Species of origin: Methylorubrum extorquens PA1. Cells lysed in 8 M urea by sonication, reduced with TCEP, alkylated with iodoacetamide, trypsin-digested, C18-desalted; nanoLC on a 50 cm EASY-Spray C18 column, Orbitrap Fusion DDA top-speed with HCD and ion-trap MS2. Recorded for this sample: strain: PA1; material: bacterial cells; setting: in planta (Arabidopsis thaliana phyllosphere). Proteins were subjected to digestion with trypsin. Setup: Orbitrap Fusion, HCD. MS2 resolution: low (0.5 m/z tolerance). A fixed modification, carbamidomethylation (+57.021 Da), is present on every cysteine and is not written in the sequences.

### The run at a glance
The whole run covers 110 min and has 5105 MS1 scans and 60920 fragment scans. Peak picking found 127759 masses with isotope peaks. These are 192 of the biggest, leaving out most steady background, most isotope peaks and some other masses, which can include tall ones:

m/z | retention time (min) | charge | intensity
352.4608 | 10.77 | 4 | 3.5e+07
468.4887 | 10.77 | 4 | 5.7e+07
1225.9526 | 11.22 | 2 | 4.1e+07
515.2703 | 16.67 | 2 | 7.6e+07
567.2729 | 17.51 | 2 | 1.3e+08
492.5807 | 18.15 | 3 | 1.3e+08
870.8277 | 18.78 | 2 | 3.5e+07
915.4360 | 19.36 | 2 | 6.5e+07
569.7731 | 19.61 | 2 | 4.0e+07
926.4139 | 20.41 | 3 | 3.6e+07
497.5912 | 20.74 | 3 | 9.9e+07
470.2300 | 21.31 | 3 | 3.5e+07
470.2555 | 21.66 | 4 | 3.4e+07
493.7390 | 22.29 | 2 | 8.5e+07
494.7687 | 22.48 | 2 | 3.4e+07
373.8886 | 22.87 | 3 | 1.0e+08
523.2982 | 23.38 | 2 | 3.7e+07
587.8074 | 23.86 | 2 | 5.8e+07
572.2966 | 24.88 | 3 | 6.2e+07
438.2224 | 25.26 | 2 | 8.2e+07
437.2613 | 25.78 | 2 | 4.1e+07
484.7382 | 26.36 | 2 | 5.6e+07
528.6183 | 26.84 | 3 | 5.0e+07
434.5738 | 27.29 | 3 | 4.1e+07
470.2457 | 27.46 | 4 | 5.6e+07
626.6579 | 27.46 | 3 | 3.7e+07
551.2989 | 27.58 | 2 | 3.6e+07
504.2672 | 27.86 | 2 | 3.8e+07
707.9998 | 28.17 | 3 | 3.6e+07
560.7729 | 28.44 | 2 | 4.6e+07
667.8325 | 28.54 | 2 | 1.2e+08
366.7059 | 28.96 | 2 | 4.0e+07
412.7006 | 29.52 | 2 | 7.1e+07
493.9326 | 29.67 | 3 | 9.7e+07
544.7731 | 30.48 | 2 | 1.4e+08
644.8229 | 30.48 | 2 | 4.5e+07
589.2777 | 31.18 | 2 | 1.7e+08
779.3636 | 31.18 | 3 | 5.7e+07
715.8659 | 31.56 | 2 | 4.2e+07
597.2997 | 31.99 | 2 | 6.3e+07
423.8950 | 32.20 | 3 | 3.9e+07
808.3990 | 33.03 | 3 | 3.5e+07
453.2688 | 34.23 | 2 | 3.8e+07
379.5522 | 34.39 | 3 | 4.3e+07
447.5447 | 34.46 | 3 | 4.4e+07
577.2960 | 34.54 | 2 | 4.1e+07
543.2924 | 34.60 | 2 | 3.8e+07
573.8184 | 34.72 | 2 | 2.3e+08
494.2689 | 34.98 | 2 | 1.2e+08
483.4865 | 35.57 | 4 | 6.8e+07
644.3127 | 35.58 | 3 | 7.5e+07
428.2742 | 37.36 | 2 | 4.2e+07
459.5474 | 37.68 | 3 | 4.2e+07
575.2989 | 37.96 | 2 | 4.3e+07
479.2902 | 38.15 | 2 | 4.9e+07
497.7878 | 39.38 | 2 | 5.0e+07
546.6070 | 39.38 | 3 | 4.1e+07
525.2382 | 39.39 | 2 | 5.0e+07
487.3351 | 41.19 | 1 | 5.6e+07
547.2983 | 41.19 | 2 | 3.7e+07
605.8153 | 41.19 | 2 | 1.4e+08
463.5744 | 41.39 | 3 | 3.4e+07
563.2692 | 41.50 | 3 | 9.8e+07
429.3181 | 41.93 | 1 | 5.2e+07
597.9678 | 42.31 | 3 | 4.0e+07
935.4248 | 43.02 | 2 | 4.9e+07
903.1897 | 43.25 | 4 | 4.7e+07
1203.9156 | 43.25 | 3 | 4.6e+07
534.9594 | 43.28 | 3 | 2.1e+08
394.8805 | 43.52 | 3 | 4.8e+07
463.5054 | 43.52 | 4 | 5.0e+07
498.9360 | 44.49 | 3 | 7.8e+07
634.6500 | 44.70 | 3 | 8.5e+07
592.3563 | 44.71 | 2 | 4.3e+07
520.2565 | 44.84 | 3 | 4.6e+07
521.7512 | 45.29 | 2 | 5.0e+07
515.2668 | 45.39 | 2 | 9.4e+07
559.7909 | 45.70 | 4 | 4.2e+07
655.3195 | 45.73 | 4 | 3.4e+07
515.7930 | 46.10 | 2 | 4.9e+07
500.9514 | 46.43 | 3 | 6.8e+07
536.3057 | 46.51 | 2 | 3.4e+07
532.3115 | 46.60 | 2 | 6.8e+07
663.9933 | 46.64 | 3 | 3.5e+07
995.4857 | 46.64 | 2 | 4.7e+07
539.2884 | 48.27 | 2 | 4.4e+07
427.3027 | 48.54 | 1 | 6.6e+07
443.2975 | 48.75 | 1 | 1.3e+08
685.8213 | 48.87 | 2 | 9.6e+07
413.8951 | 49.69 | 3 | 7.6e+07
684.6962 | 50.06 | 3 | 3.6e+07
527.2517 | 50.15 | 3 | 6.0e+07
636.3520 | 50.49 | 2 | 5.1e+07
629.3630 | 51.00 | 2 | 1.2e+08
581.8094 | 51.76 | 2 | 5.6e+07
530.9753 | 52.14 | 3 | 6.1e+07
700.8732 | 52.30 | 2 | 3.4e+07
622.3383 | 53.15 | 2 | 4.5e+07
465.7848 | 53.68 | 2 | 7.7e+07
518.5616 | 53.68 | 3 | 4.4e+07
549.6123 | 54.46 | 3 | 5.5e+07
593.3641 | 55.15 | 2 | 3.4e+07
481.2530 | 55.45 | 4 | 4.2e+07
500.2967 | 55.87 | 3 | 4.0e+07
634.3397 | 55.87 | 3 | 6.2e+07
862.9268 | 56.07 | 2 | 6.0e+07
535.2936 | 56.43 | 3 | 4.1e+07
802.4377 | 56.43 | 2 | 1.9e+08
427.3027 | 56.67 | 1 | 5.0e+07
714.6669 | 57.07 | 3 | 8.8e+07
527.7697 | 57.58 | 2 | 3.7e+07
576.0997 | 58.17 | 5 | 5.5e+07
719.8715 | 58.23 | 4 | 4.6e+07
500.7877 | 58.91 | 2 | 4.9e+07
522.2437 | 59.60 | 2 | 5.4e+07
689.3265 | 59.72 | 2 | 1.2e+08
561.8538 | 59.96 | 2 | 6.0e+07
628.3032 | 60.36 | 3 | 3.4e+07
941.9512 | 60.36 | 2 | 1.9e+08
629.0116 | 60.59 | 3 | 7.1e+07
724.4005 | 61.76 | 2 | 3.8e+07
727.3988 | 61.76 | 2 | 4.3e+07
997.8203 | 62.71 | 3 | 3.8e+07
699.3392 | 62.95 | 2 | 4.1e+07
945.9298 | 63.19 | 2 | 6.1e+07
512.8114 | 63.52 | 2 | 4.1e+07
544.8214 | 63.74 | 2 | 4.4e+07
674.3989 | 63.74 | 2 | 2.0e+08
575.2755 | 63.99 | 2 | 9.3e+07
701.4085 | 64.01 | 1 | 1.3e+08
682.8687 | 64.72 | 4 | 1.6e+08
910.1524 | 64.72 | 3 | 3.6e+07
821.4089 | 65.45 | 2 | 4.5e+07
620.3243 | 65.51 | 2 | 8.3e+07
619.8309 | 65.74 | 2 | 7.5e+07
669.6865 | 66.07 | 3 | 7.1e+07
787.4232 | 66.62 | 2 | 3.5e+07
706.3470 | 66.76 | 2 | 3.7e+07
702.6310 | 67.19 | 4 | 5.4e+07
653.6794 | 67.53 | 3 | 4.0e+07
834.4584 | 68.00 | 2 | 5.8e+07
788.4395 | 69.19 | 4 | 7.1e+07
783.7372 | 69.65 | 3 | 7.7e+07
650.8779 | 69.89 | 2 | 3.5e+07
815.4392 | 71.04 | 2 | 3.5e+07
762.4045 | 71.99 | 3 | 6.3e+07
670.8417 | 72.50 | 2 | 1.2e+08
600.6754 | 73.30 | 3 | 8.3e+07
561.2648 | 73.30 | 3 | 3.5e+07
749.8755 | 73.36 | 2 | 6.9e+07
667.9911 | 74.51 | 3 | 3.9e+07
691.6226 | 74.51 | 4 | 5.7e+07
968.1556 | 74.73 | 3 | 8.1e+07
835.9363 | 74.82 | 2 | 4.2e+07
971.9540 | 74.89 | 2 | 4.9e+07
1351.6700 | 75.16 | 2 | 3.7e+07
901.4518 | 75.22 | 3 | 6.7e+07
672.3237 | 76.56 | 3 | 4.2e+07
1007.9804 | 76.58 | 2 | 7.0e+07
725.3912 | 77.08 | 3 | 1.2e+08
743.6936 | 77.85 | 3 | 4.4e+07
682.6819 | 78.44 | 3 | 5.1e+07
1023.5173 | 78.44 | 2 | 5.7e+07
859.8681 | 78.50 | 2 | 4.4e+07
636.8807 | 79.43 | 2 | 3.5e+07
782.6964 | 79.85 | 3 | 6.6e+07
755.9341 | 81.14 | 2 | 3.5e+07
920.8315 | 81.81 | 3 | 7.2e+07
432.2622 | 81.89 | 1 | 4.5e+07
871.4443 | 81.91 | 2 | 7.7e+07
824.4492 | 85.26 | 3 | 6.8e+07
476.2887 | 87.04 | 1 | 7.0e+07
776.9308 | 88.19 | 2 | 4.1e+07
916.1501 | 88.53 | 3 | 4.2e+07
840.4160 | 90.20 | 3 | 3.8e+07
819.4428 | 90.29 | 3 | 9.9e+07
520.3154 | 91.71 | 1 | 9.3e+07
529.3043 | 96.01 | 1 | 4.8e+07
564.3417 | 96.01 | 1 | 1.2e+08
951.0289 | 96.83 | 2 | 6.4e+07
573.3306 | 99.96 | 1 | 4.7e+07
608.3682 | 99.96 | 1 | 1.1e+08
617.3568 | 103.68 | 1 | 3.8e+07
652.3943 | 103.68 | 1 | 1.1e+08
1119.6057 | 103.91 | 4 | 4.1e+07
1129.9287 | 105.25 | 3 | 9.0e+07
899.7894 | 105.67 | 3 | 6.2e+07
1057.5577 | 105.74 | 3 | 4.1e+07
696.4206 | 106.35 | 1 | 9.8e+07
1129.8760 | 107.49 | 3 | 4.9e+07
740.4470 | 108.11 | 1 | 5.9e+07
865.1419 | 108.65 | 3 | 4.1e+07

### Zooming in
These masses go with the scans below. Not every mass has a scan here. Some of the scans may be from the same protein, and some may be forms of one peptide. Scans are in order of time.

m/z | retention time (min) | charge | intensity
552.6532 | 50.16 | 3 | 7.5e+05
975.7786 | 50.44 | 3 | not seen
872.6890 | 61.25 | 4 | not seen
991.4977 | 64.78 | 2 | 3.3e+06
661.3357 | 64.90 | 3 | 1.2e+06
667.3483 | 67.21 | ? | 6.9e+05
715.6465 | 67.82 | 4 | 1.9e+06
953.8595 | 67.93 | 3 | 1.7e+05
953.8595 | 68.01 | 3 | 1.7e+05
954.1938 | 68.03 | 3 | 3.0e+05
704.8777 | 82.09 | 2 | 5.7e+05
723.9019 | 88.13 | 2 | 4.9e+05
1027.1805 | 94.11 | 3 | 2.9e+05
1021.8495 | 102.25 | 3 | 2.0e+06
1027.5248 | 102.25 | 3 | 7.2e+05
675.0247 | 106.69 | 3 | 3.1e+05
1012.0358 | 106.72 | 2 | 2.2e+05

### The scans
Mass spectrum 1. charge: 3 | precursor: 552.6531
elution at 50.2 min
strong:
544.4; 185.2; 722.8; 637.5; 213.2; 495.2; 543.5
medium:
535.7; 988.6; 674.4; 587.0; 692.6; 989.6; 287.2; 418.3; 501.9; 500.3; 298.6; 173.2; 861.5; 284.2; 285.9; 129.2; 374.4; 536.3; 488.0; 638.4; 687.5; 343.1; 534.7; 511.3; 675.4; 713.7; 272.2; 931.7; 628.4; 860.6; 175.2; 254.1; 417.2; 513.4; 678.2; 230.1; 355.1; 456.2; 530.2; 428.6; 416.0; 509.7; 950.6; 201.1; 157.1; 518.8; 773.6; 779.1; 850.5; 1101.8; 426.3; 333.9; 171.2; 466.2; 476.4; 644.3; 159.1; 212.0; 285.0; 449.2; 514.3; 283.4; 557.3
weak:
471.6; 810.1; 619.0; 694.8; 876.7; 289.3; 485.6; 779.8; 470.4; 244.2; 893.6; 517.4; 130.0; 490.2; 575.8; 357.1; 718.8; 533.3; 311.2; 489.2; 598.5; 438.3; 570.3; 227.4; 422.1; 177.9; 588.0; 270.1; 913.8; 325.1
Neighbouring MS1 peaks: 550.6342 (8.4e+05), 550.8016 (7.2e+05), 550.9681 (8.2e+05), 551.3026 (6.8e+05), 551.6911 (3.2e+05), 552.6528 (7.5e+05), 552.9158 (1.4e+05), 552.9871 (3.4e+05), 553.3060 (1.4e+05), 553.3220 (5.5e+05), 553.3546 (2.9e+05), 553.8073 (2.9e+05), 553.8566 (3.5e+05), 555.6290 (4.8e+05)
Fragment annotation:
y1 175.2
y3 418.3
y6 674.4
y7 773.6
y8 860.6
y9 931.7
y10 988.6
y10++ 495.2
y12++ 587.0
y13++ 637.5
y15++ 722.8
y16++ 779.1
b2 213.2
b3 284.2
y2-H2O 272.2
a2 185.2
y6 isotope 675.4
Proposed peptide: VLAVTALGASVGQAKDR
Match confidence: 0.99
From: Phosphoribosylamine--glycine ligase (purD, A0AAX3WDQ7, Methylorubrum extorquens)

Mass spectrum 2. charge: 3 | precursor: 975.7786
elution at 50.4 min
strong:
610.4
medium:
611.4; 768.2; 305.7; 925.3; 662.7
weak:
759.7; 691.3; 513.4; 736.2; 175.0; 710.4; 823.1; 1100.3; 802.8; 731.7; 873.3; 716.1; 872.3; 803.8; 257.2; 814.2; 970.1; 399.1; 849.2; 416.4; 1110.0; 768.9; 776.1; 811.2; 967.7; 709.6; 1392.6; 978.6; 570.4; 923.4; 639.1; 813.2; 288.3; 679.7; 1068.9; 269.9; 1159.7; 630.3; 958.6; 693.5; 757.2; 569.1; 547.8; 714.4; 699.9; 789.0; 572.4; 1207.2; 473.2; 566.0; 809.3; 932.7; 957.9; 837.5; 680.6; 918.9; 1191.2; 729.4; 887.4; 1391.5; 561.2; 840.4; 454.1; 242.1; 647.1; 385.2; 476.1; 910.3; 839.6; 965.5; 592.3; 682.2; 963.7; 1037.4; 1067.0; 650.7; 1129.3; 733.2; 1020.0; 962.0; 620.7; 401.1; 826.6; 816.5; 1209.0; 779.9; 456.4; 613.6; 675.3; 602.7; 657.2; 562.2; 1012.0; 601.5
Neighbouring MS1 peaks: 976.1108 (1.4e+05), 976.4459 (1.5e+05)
Fragment annotation:
y2 288.3
y3 416.4
y4 513.4
y5 610.4
y5++ 305.7
y7 837.5
y8 965.5
y11++ 662.7
y14++ 768.2
b4 456.4
b7 729.4
b13 1391.5
y5 isotope 611.4
Proposed peptide: VKLDDSADDDDDSPGGPNM(ox)QQVPPQLR
Match confidence: 0.98
From: Probable periplasmic serine endoprotease DegP-like (KEC54_21615, A0AAX3WE33, Methylorubrum extorquens)

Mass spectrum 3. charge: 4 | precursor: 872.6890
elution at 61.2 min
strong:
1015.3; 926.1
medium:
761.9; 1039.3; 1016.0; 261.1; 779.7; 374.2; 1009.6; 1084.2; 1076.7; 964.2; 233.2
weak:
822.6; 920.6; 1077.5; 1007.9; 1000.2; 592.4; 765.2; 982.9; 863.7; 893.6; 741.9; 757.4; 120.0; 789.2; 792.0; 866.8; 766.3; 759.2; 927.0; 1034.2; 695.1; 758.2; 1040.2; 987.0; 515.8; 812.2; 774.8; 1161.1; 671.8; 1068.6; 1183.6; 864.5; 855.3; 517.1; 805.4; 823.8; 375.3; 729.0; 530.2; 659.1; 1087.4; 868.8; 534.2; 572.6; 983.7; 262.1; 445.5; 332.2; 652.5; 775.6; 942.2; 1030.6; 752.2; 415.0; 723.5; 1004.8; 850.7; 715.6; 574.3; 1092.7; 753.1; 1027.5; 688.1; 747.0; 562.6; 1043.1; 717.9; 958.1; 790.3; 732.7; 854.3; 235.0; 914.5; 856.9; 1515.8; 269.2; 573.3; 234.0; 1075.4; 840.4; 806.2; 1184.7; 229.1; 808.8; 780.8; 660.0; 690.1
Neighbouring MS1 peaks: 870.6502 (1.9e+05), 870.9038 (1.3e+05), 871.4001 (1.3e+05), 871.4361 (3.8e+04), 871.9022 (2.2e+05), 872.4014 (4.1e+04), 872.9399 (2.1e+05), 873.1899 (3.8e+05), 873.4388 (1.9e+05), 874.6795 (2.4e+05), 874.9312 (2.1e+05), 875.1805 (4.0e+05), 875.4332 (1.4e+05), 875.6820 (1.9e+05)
Fragment annotation:
y9 1030.6
y14 1515.8
y20++ 1092.7
y21++ 1161.1
y26+++ 926.1
y27+++ 964.2
y29+++ 1015.3
y31+++ 1076.7
b2 261.1
b3 374.2
b19++ 987.0
y7-NH3 805.4
a2 233.2
y29-NH3+++ or y29-H2O+++ 1009.6
y30+++ or b11 1039.3
imm(F) 120.0
b3 isotope 375.3
y7-NH3 isotope 806.2
Proposed peptide: LFIAPGNPGTAQHGENRPDLAVSDHAAVVAFCR
Match confidence: 0.99
From: a variant or close relative of Phosphoribosylamine--glycine ligase (purD, A0AAX3WDQ7, Methylorubrum extorquens)

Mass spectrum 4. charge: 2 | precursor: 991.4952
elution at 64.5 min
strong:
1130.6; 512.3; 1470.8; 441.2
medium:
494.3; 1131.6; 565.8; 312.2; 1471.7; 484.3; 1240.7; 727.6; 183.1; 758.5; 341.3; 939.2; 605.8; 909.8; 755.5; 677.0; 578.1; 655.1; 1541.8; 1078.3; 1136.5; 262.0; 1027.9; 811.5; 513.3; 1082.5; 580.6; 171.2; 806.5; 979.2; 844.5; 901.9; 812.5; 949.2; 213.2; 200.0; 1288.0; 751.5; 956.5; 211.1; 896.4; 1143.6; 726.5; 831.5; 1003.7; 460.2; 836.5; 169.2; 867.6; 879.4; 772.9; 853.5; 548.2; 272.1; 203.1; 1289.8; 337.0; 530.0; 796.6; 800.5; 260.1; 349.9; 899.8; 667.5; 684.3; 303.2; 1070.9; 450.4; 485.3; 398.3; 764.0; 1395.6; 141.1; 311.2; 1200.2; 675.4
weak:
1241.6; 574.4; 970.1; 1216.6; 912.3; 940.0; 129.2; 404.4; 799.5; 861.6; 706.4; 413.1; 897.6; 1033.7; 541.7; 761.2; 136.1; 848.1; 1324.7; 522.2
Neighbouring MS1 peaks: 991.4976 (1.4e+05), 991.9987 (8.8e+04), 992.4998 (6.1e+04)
Fragment annotation:
y2 262.0
y4 460.2
y5 574.4
y8 879.4
y11 1130.6
y11++ 565.8
y14 1470.8
y15 1541.8
b3 312.2
b4 441.2
b5 512.3
y1-H2O 129.2
y8-H2O 861.6
y12-H2O 1240.7
b5-H2O 494.3
b7-H2O 706.4
a2 171.2
a4 413.1
a5 484.3
b5 isotope 513.3
y11 isotope 1131.6
y14 isotope 1471.7
Proposed peptide: TPIEAPDQPPGSFANVVDK
Match confidence: 0.99
From: Probable periplasmic serine endoprotease DegP-like (KEC54_21615, A0AAX3WE33, Methylorubrum extorquens)

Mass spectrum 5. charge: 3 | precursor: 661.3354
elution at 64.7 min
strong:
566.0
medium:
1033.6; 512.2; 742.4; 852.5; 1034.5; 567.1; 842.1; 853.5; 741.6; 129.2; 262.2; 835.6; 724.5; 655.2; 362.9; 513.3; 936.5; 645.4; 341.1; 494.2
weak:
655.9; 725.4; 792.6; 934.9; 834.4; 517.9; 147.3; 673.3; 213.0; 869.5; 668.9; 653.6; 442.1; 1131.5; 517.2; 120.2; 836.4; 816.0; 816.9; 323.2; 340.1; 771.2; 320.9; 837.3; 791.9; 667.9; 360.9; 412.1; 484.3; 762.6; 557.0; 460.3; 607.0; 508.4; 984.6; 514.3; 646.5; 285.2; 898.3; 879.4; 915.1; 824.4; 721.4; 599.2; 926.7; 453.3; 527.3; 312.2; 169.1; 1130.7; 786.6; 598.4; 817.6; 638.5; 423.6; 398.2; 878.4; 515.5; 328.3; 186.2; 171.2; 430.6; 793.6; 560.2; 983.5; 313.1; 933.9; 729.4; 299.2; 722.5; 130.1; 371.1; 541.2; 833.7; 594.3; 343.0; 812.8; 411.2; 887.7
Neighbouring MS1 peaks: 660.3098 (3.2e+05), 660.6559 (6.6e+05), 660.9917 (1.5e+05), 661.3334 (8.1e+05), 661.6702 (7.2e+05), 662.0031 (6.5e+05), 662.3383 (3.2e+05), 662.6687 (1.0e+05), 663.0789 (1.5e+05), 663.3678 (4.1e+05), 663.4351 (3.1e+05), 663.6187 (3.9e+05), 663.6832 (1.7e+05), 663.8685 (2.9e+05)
Same neutral mass as scan 4, at another charge and at about the same time. The peaks in common include that scan's b3, b5, y2, y4, y8, y11 and y11++.
Fragment annotation:
y2 262.2
y4 460.3
y6 645.4
y8 879.4
y9 936.5
y10 1033.6
y11 1130.7
y11++ 566.0
b3 312.2
b5 512.2
b7 724.5
b7++ 362.9
b8 852.5
y1-H2O 129.2
b8-H2O 834.4
imm(F) 120.2
b5 isotope 513.3
y6 isotope 646.5
b8 isotope 853.5
y10 isotope 1034.5
Proposed peptide: TPIEAPDQPPGSFANVVDK
Match confidence: 0.99
From: Probable periplasmic serine endoprotease DegP-like (KEC54_21615, A0AAX3WE33, Methylorubrum extorquens)

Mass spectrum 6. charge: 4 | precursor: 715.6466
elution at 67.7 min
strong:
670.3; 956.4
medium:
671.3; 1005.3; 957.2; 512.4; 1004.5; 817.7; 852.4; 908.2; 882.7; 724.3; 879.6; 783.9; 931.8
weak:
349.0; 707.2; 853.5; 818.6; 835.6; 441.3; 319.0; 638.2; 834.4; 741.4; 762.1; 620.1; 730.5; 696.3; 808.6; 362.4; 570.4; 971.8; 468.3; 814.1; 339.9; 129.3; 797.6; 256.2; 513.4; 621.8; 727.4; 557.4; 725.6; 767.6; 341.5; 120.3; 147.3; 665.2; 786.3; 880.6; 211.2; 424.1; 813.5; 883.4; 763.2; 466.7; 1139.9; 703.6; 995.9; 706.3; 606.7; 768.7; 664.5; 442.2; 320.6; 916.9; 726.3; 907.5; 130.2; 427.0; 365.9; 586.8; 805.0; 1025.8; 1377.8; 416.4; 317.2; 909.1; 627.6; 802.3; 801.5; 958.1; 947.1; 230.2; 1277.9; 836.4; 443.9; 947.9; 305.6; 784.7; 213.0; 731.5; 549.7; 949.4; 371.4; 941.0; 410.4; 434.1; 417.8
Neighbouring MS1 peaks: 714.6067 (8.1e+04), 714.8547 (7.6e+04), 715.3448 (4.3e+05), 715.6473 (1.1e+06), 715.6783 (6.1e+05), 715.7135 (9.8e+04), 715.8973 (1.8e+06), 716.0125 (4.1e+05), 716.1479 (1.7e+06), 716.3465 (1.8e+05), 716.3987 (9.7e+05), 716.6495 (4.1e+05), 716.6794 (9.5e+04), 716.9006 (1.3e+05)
Relative to scan 5, this peptide measures about 877.57 Da heavier. The peaks in common include that scan's b5, b7 and b8. Shifted by that mass, divided by the ion's charge: scan 5's y11++ to 1004.5 (y20++ here).
Fragment annotation:
y1 147.3
y3 317.2
y4 416.4
y8 797.6
y18++ 907.5
y19++ 956.4
y20++ 1004.5
y20+++ 670.3
y23+++ 783.9
b4 441.3
b5 512.4
b7 724.3
b8 852.4
b9 949.4
b8-H2O 834.4
b5 isotope 513.4
b8 isotope 853.5
Proposed peptide: TPIEAPDQPPGSFANVVDKVKPGVVAVK
Match confidence: 0.99
From: Probable periplasmic serine endoprotease DegP-like (KEC54_21615, A0AAX3WE33, Methylorubrum extorquens)

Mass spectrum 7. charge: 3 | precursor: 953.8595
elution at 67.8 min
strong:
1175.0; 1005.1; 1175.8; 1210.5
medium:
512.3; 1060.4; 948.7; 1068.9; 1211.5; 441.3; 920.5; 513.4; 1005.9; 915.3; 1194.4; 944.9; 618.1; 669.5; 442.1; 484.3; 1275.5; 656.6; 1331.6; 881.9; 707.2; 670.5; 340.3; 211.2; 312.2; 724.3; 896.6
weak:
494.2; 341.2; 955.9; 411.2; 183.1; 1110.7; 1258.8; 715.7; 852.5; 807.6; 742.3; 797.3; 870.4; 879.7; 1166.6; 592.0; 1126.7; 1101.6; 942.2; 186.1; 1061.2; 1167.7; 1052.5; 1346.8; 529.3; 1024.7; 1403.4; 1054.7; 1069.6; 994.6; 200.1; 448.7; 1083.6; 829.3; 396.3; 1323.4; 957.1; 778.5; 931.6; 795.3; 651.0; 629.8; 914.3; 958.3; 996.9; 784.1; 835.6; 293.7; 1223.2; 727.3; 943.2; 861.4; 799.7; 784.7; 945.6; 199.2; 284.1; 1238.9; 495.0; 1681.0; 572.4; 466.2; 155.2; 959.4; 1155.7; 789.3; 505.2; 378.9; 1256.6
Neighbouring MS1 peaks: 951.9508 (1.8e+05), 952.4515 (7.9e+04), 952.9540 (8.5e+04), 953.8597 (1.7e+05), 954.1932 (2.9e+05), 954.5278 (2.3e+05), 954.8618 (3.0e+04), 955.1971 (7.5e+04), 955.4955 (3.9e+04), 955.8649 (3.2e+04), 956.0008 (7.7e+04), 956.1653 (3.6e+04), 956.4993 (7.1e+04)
Same neutral mass as scan 6, in a different charge state and at about the same time. Recurring here: that scan's b4, b5, b7 and b8.
Fragment annotation:
y6 572.4
y7 669.5
y9 896.6
y10 1024.7
y12 1238.9
y20++ 1005.1
y21++ 1068.9
y23++ 1175.0
y24++ 1210.5
y26++ 1331.6
y27+++ 920.5
b2 199.2
b3 312.2
b4 441.3
b5 512.3
b7 724.3
b8 852.5
y26-H2O+++ 881.9
b5-H2O 494.2
a3 284.1
a5 484.3
Proposed peptide: TPIEAPDQPPGSFANVVDKVKPGVVAVK
Match confidence: 0.99
From: Probable periplasmic serine endoprotease DegP-like (KEC54_21615, A0AAX3WE33, Methylorubrum extorquens)

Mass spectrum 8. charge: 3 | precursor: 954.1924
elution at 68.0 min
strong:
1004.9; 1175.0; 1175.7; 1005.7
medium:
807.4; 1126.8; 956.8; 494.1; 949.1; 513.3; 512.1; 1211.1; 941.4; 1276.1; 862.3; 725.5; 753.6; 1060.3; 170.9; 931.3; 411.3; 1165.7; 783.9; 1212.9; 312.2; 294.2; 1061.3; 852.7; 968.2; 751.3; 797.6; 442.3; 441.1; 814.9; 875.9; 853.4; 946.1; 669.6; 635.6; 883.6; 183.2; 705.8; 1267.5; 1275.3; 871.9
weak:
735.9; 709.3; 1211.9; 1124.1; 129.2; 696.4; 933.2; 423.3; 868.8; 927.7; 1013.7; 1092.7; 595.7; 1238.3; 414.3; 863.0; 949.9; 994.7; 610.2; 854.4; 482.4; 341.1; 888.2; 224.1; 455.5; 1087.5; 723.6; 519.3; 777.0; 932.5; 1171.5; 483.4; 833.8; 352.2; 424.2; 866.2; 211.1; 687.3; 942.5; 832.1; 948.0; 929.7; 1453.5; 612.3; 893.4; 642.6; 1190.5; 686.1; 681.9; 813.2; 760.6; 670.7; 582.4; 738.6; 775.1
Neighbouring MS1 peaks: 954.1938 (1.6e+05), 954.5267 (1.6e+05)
Against scan 6, the neutral mass is about 1.00 Da heavier. Recurring here: scan 6's b4, b5, y8, y19++, y20++ and y23+++.
Fragment annotation:
y8 797.6
y19++ 956.8
y20++ 1004.9
y22++ 1126.8
y23++ 1175.0
y23+++ 783.9
y24++ 1211.1
y25++ 1275.3
b3 312.2
b4 441.1
b5 512.1
b12 1190.5
b3-H2O 294.2
b5-H2O 494.1
b9-H2O 931.3
a2 170.9
y15-H2O++ or b15-H2O++ 753.6
b9-H2O isotope 932.5
Proposed peptide: TPIEAPDQPPGSFAN(deam)VVDKVKPGVVAVK
Match confidence: 0.60
Not ruled out: TPIEAPDQPPGSFANVVDKVKPGVVAVK isolated at M+1 [0.15]
From: Probable periplasmic serine endoprotease DegP-like (KEC54_21615, A0AAX3WE33, Methylorubrum extorquens), if the peptide is right

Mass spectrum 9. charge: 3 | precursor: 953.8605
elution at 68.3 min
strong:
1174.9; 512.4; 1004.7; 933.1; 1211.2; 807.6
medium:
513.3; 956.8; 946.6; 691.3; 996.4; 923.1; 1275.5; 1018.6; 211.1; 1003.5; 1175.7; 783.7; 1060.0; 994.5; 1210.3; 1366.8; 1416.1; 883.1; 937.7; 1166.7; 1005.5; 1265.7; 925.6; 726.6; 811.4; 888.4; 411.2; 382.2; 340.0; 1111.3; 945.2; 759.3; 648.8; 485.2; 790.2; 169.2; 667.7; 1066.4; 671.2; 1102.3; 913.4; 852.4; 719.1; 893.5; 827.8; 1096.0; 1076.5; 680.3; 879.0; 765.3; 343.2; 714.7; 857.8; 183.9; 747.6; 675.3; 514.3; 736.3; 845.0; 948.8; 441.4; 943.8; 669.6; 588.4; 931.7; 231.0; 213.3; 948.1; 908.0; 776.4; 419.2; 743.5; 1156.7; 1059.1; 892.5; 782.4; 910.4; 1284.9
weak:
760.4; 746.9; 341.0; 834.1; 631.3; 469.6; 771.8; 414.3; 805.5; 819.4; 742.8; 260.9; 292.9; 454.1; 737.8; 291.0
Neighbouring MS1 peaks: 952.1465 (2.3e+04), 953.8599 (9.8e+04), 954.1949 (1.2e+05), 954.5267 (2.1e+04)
Same neutral mass as scan 6, at another charge. The peaks in common include that scan's b4, b5, b8, y20++ and y23+++.
Fragment annotation:
y14++ 726.6
y17++ 879.0
y20++ 1004.7
y23++ 1174.9
y23+++ 783.7
y24++ 1210.3
y24+++ 807.6
b4 441.4
b5 512.4
b8 852.4
b16++ 811.4
b21++ 1096.0
p-H2O+++ 948.1
b5 isotope 513.3
Proposed peptide: TPIEAPDQPPGSFANVVDKVKPGVVAVK
Match confidence: 0.90
From: Probable periplasmic serine endoprotease DegP-like (KEC54_21615, A0AAX3WE33, Methylorubrum extorquens)

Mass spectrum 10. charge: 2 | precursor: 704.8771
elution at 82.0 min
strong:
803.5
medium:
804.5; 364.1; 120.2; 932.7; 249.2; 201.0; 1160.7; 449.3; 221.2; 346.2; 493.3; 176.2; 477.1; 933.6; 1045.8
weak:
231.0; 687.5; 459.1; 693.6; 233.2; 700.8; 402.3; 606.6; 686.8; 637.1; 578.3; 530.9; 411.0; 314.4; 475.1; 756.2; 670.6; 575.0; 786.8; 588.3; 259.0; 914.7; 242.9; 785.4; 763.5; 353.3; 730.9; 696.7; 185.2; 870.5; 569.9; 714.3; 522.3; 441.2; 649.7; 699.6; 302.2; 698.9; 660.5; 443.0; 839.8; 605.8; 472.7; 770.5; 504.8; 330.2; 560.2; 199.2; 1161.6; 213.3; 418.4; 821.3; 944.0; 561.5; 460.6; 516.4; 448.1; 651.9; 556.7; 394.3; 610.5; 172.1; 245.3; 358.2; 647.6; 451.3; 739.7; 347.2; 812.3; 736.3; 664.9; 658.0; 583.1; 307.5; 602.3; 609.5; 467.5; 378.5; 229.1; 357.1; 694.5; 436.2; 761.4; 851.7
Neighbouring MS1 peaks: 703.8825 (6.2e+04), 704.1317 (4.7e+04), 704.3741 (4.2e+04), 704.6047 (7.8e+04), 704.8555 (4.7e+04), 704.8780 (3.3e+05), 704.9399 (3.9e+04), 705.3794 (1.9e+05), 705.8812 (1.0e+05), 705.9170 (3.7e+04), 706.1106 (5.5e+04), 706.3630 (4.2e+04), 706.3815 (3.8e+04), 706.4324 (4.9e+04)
Fragment annotation:
y3 451.3
y4 522.3
y7 803.5
y8 932.7
y9 1045.8
y10 1160.7
b2 249.2
b3 364.1
b4 477.1
y8-H2O 914.7
b3-H2O 346.2
b5-H2O 588.3
a2 221.2
a4 449.3
a5 578.3
y7 isotope 804.5
y8 isotope 933.6
y10 isotope 1161.6
Proposed peptide: FTDLEPALAYLR
Match confidence: 0.99
From: Phosphoribosylamine--glycine ligase (purD, A0AAX3WDQ7, Methylorubrum extorquens)

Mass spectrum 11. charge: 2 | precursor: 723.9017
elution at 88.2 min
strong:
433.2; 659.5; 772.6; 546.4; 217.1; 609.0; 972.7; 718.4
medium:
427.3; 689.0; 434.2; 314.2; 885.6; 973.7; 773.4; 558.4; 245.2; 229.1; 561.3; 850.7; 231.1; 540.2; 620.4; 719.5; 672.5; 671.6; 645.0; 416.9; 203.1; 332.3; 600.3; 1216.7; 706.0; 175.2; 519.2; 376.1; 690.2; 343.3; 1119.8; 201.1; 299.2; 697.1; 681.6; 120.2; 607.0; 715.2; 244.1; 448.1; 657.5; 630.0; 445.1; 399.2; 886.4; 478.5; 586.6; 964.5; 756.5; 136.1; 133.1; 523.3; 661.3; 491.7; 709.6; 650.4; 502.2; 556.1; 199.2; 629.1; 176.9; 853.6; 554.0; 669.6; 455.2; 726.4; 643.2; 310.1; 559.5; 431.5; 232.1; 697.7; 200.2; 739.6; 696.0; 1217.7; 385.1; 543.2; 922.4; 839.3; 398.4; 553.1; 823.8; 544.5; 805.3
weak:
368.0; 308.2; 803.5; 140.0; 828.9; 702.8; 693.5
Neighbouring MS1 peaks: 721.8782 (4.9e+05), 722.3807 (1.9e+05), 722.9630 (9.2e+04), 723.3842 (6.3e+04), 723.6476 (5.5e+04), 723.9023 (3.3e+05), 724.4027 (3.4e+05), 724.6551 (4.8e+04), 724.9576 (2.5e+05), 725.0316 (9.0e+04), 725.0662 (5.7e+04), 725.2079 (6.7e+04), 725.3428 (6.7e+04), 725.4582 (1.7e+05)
Fragment annotation:
y1 175.2
y4 376.1
y5 433.2
y6 546.4
y7 659.5
y8 772.6
y9 885.6
y10 972.7
y11 1119.8
y12 1216.7
y12++ 609.0
b2 231.1
b3-H2O 310.1
b6-H2O 657.5
a2 203.1
p-H2O++ 715.2
imm(F) 120.2
y5 isotope 434.2
y8 isotope 773.4
y9 isotope 886.4
y10 isotope 973.7
y12 isotope 1217.7
Proposed peptide: TEPFSILLIGSGGR
Match confidence: 0.99
From: Phosphoribosylamine--glycine ligase (purD, A0AAX3WDQ7, Methylorubrum extorquens)

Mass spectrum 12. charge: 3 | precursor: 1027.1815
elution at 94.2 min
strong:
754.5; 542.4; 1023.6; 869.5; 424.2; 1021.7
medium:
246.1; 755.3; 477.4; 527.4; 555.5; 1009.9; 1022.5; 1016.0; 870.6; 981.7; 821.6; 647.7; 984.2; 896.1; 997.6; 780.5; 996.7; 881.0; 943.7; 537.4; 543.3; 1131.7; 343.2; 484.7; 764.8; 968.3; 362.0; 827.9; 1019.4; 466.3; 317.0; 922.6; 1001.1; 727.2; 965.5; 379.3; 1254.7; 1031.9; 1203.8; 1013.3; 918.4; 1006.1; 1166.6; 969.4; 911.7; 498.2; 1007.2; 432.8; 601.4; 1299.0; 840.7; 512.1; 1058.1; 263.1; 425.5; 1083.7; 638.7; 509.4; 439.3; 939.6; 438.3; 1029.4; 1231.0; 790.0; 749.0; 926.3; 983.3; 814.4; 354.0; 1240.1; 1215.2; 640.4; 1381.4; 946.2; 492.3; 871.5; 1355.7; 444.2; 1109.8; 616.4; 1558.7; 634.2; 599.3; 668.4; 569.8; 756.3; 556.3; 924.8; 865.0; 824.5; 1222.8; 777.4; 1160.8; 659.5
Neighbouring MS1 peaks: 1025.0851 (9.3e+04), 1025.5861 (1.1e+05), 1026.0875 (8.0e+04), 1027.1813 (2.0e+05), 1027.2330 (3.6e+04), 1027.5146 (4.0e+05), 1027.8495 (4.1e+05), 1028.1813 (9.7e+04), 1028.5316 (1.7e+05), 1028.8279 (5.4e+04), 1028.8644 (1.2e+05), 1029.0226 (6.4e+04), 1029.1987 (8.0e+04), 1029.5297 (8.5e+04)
Fragment annotation:
y2 246.1
y6 542.4
y8 754.5
y9 869.5
y27++ 1299.0
b10 939.6
b13 1222.8
b18++ 840.7
b5-H2O 466.3
b6-H2O 537.4
b6 or b12++ 555.5
y6 isotope 543.3
y8 isotope 755.3
y9 isotope 870.6
Proposed peptide: LGLSLAPASEIGLGDEGVAVM(ox)DVDPDGPAAAR
Match confidence: 0.90
From: a variant or close relative of Probable periplasmic serine endoprotease DegP-like (KEC54_21615, A0AAX3WE33, Methylorubrum extorquens)

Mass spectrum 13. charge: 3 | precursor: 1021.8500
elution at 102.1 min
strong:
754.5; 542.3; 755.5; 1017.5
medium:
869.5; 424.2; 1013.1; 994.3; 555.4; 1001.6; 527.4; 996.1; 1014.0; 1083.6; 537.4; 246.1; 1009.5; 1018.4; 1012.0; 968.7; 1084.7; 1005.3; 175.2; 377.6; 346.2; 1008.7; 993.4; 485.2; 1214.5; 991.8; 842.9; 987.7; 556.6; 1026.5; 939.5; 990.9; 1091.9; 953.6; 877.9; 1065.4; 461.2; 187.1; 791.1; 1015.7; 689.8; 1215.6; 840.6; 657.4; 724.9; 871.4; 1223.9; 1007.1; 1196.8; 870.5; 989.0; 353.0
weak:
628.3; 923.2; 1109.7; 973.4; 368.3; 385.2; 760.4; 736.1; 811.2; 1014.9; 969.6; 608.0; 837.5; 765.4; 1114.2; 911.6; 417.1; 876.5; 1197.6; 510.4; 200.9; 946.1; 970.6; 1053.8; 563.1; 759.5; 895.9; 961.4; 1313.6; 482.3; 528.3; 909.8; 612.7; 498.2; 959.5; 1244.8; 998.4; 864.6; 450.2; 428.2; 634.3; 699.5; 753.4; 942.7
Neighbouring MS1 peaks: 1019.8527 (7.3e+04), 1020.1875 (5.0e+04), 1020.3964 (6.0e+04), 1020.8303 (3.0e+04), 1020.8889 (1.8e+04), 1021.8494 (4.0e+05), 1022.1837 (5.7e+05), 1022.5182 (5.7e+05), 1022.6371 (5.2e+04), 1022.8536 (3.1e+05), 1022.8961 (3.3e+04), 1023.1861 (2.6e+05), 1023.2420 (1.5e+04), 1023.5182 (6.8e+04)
Compared with scan 12, this peptide measures about 15.99 Da lighter. The peaks in common include scan 12's b10, b18++, y2, y6, y8 and y9.
Fragment annotation:
y1 175.2
y2 246.1
y6 542.3
y7 657.4
y8 754.5
y9 869.5
y10 968.7
y11 1083.6
y12++ 608.0
y13 1313.6
b6 555.4
b10 939.5
b12 1109.7
b17++ 791.1
b18++ 840.6
b6-H2O 537.4
a10 911.6
y8 isotope 755.5
y9 isotope 870.5
y10 isotope 969.6
y11 isotope 1084.7
Proposed peptide: LGLSLAPASEIGLGDEGVAVMDVDPDGPAAAR
Match confidence: 0.90
From: a variant or close relative of Probable periplasmic serine endoprotease DegP-like (KEC54_21615, A0AAX3WE33, Methylorubrum extorquens)

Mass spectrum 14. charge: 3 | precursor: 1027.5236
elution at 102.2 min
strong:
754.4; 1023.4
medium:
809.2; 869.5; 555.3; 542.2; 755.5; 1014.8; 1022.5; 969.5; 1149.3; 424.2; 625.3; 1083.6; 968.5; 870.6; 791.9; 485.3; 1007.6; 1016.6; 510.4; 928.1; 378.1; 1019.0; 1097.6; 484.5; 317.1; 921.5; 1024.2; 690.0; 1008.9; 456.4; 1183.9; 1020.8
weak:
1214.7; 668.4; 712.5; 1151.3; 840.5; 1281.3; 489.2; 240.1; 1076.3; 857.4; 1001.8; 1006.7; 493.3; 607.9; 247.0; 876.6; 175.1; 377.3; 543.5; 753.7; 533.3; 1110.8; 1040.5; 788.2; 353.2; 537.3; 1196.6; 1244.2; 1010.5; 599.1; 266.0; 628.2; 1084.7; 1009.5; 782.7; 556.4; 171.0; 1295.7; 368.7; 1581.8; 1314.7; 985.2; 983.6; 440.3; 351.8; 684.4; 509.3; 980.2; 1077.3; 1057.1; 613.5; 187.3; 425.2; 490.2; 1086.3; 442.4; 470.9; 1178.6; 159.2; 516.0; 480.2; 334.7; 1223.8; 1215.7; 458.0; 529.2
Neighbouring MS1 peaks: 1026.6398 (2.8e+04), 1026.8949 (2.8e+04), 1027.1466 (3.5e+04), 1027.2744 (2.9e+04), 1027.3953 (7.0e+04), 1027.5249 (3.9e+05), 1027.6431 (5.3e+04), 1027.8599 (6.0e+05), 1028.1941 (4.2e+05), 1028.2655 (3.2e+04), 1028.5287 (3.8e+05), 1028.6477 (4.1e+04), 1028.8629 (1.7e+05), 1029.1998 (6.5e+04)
Fragment annotation:
y1 175.1
y3 317.1
y3++ 159.2
y5 485.3
y8 754.4
y9 869.5
y10 968.5
y11 1083.6
y21++ 1014.8
y25++ 1214.7
b5 484.5
b6 555.3
b18++ 840.5
b10-H2O 921.5
a5 456.4
y6 or y11++ 542.2
b6 isotope 556.4
y8 isotope 755.5
y9 isotope 870.6
y11 isotope 1084.7
Proposed peptide: LGLSLAPASEIGLGDEGVAVM(ox)DVDPDGPAAAR isolated at M+1
Match confidence: 0.85
From: a variant or close relative of Probable periplasmic serine endoprotease DegP-like (KEC54_21615, A0AAX3WE33, Methylorubrum extorquens)

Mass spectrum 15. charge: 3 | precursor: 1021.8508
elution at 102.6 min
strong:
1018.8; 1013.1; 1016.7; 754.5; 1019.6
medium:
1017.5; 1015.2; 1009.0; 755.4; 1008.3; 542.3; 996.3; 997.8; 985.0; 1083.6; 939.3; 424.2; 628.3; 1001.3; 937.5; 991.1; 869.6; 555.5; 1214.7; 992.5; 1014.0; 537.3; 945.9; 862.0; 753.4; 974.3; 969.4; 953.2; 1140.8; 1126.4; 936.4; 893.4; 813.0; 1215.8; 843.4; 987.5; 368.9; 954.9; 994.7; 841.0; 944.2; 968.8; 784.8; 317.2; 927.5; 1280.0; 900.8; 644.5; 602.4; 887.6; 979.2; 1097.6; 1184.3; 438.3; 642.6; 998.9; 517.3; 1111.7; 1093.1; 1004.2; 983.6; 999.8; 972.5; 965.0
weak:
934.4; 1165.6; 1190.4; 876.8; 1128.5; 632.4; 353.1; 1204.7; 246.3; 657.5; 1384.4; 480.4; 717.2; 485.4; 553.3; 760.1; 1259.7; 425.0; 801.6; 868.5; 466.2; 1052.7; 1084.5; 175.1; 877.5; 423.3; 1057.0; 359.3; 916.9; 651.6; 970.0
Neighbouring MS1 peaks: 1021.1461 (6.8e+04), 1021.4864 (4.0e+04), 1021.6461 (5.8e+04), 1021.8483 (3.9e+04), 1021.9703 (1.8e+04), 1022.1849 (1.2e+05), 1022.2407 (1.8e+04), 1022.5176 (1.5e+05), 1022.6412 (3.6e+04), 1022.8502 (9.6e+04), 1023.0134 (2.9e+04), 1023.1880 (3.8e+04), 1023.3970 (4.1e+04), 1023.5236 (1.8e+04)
The same precursor as scan 13 and at about the same time. Shared peaks include that scan's b6, y1, y2, y6, y8, y9, y10 and y11.
Fragment annotation:
y1 175.1
y2 246.3
y3 317.2
y5 485.4
y6 542.3
y8 754.5
y9 869.6
y10 968.8
y11 1083.6
y12 1214.7
b6 555.5
b11 1052.7
b14 1280.0
b21++ 991.1
y8 isotope 755.4
y11 isotope 1084.5
y12 isotope 1215.8
Proposed peptide: LGLSLAPASEIGLGDEGVAVMDVDPDGPAAAR
Match confidence: 0.99
From: a variant or close relative of Probable periplasmic serine endoprotease DegP-like (KEC54_21615, A0AAX3WE33, Methylorubrum extorquens)

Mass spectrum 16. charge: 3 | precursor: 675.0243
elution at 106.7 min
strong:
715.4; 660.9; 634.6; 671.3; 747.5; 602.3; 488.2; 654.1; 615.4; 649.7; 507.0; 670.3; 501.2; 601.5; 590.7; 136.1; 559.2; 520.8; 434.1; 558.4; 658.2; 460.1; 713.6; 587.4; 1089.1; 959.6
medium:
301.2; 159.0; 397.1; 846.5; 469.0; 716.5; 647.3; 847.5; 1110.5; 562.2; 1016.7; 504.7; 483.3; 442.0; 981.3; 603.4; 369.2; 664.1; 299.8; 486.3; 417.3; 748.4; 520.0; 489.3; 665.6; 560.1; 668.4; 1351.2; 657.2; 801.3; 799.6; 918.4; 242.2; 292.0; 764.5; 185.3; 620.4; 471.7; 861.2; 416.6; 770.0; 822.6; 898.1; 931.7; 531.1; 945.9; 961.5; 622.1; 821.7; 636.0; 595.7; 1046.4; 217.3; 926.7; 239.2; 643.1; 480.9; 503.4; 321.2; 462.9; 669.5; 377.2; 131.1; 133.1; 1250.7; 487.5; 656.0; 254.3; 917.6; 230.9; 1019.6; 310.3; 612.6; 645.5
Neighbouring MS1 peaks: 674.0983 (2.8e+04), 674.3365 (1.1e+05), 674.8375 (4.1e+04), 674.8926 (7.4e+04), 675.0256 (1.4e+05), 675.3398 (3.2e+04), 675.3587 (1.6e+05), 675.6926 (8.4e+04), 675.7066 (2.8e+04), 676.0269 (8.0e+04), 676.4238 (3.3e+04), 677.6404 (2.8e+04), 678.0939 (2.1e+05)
Fragment annotation:
y3 301.2
y5 501.2
y6 602.3
y7 715.4
y8 846.5
y9 959.6
y10 1016.7
y12 1250.7
b2 159.0
y5-H2O 483.3
b9-H2O 918.4
a2 131.1
imm(Y) 136.1
y6 isotope 603.4
y7 isotope 716.5
Proposed peptide: GTPFSGILYAGLMLTAEGPK
Match confidence: 0.90
From: Phosphoribosylamine--glycine ligase (purD, A0AAX3WDQ7, Methylorubrum extorquens)

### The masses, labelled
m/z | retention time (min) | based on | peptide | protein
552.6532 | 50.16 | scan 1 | VLAVTALGASVGQAKDR | purD
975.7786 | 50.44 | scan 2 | VKLDDSADDDDDSPGGPNM(ox)QQVPPQLR | Probable periplasmic serine endoprotease DegP-like (A0AAX3WE33)
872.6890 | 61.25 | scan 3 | LFIAPGNPGTAQHGENRPDLAVSDHAAVVAFCR | a variant or close relative of purD
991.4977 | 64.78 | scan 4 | TPIEAPDQPPGSFANVVDK | Probable periplasmic serine endoprotease DegP-like (A0AAX3WE33)
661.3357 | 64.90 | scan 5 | TPIEAPDQPPGSFANVVDK | Probable periplasmic serine endoprotease DegP-like (A0AAX3WE33)
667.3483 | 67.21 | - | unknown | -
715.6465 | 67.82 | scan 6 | TPIEAPDQPPGSFANVVDKVKPGVVAVK | Probable periplasmic serine endoprotease DegP-like (A0AAX3WE33)
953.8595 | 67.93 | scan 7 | TPIEAPDQPPGSFANVVDKVKPGVVAVK | Probable periplasmic serine endoprotease DegP-like (A0AAX3WE33)
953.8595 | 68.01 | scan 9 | TPIEAPDQPPGSFANVVDKVKPGVVAVK | Probable periplasmic serine endoprotease DegP-like (A0AAX3WE33)
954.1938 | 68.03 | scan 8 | TPIEAPDQPPGSFAN(deam)VVDKVKPGVVAVK (uncertain) | Probable periplasmic serine endoprotease DegP-like (A0AAX3WE33), if the peptide is right
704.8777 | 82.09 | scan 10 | FTDLEPALAYLR | purD
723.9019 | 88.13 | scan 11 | TEPFSILLIGSGGR | purD
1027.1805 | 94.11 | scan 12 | LGLSLAPASEIGLGDEGVAVM(ox)DVDPDGPAAAR | a variant or close relative of Probable periplasmic serine endoprotease DegP-like (A0AAX3WE33)
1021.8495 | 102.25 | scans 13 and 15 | LGLSLAPASEIGLGDEGVAVMDVDPDGPAAAR | a variant or close relative of Probable periplasmic serine endoprotease DegP-like (A0AAX3WE33)
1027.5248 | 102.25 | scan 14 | LGLSLAPASEIGLGDEGVAVM(ox)DVDPDGPAAAR isolated at M+1 | a variant or close relative of Probable periplasmic serine endoprotease DegP-like (A0AAX3WE33)
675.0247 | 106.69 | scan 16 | GTPFSGILYAGLMLTAEGPK | purD
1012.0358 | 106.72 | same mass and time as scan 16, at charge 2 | GTPFSGILYAGLMLTAEGPK | purD

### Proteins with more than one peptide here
- Scans 1, 3, 10, 11 and 16: 5 peptides of Phosphoribosylamine--glycine ligase (purD, A0AAX3WDQ7, Methylorubrum extorquens) or of its close relatives.
- Scans 2, 4, 5, 6, 7, 9, 12, 13, 14 and 15: 4 peptides of Probable periplasmic serine endoprotease DegP-like (KEC54_21615, A0AAX3WE33, Methylorubrum extorquens) or of its close relatives. Scan 8 may belong here too.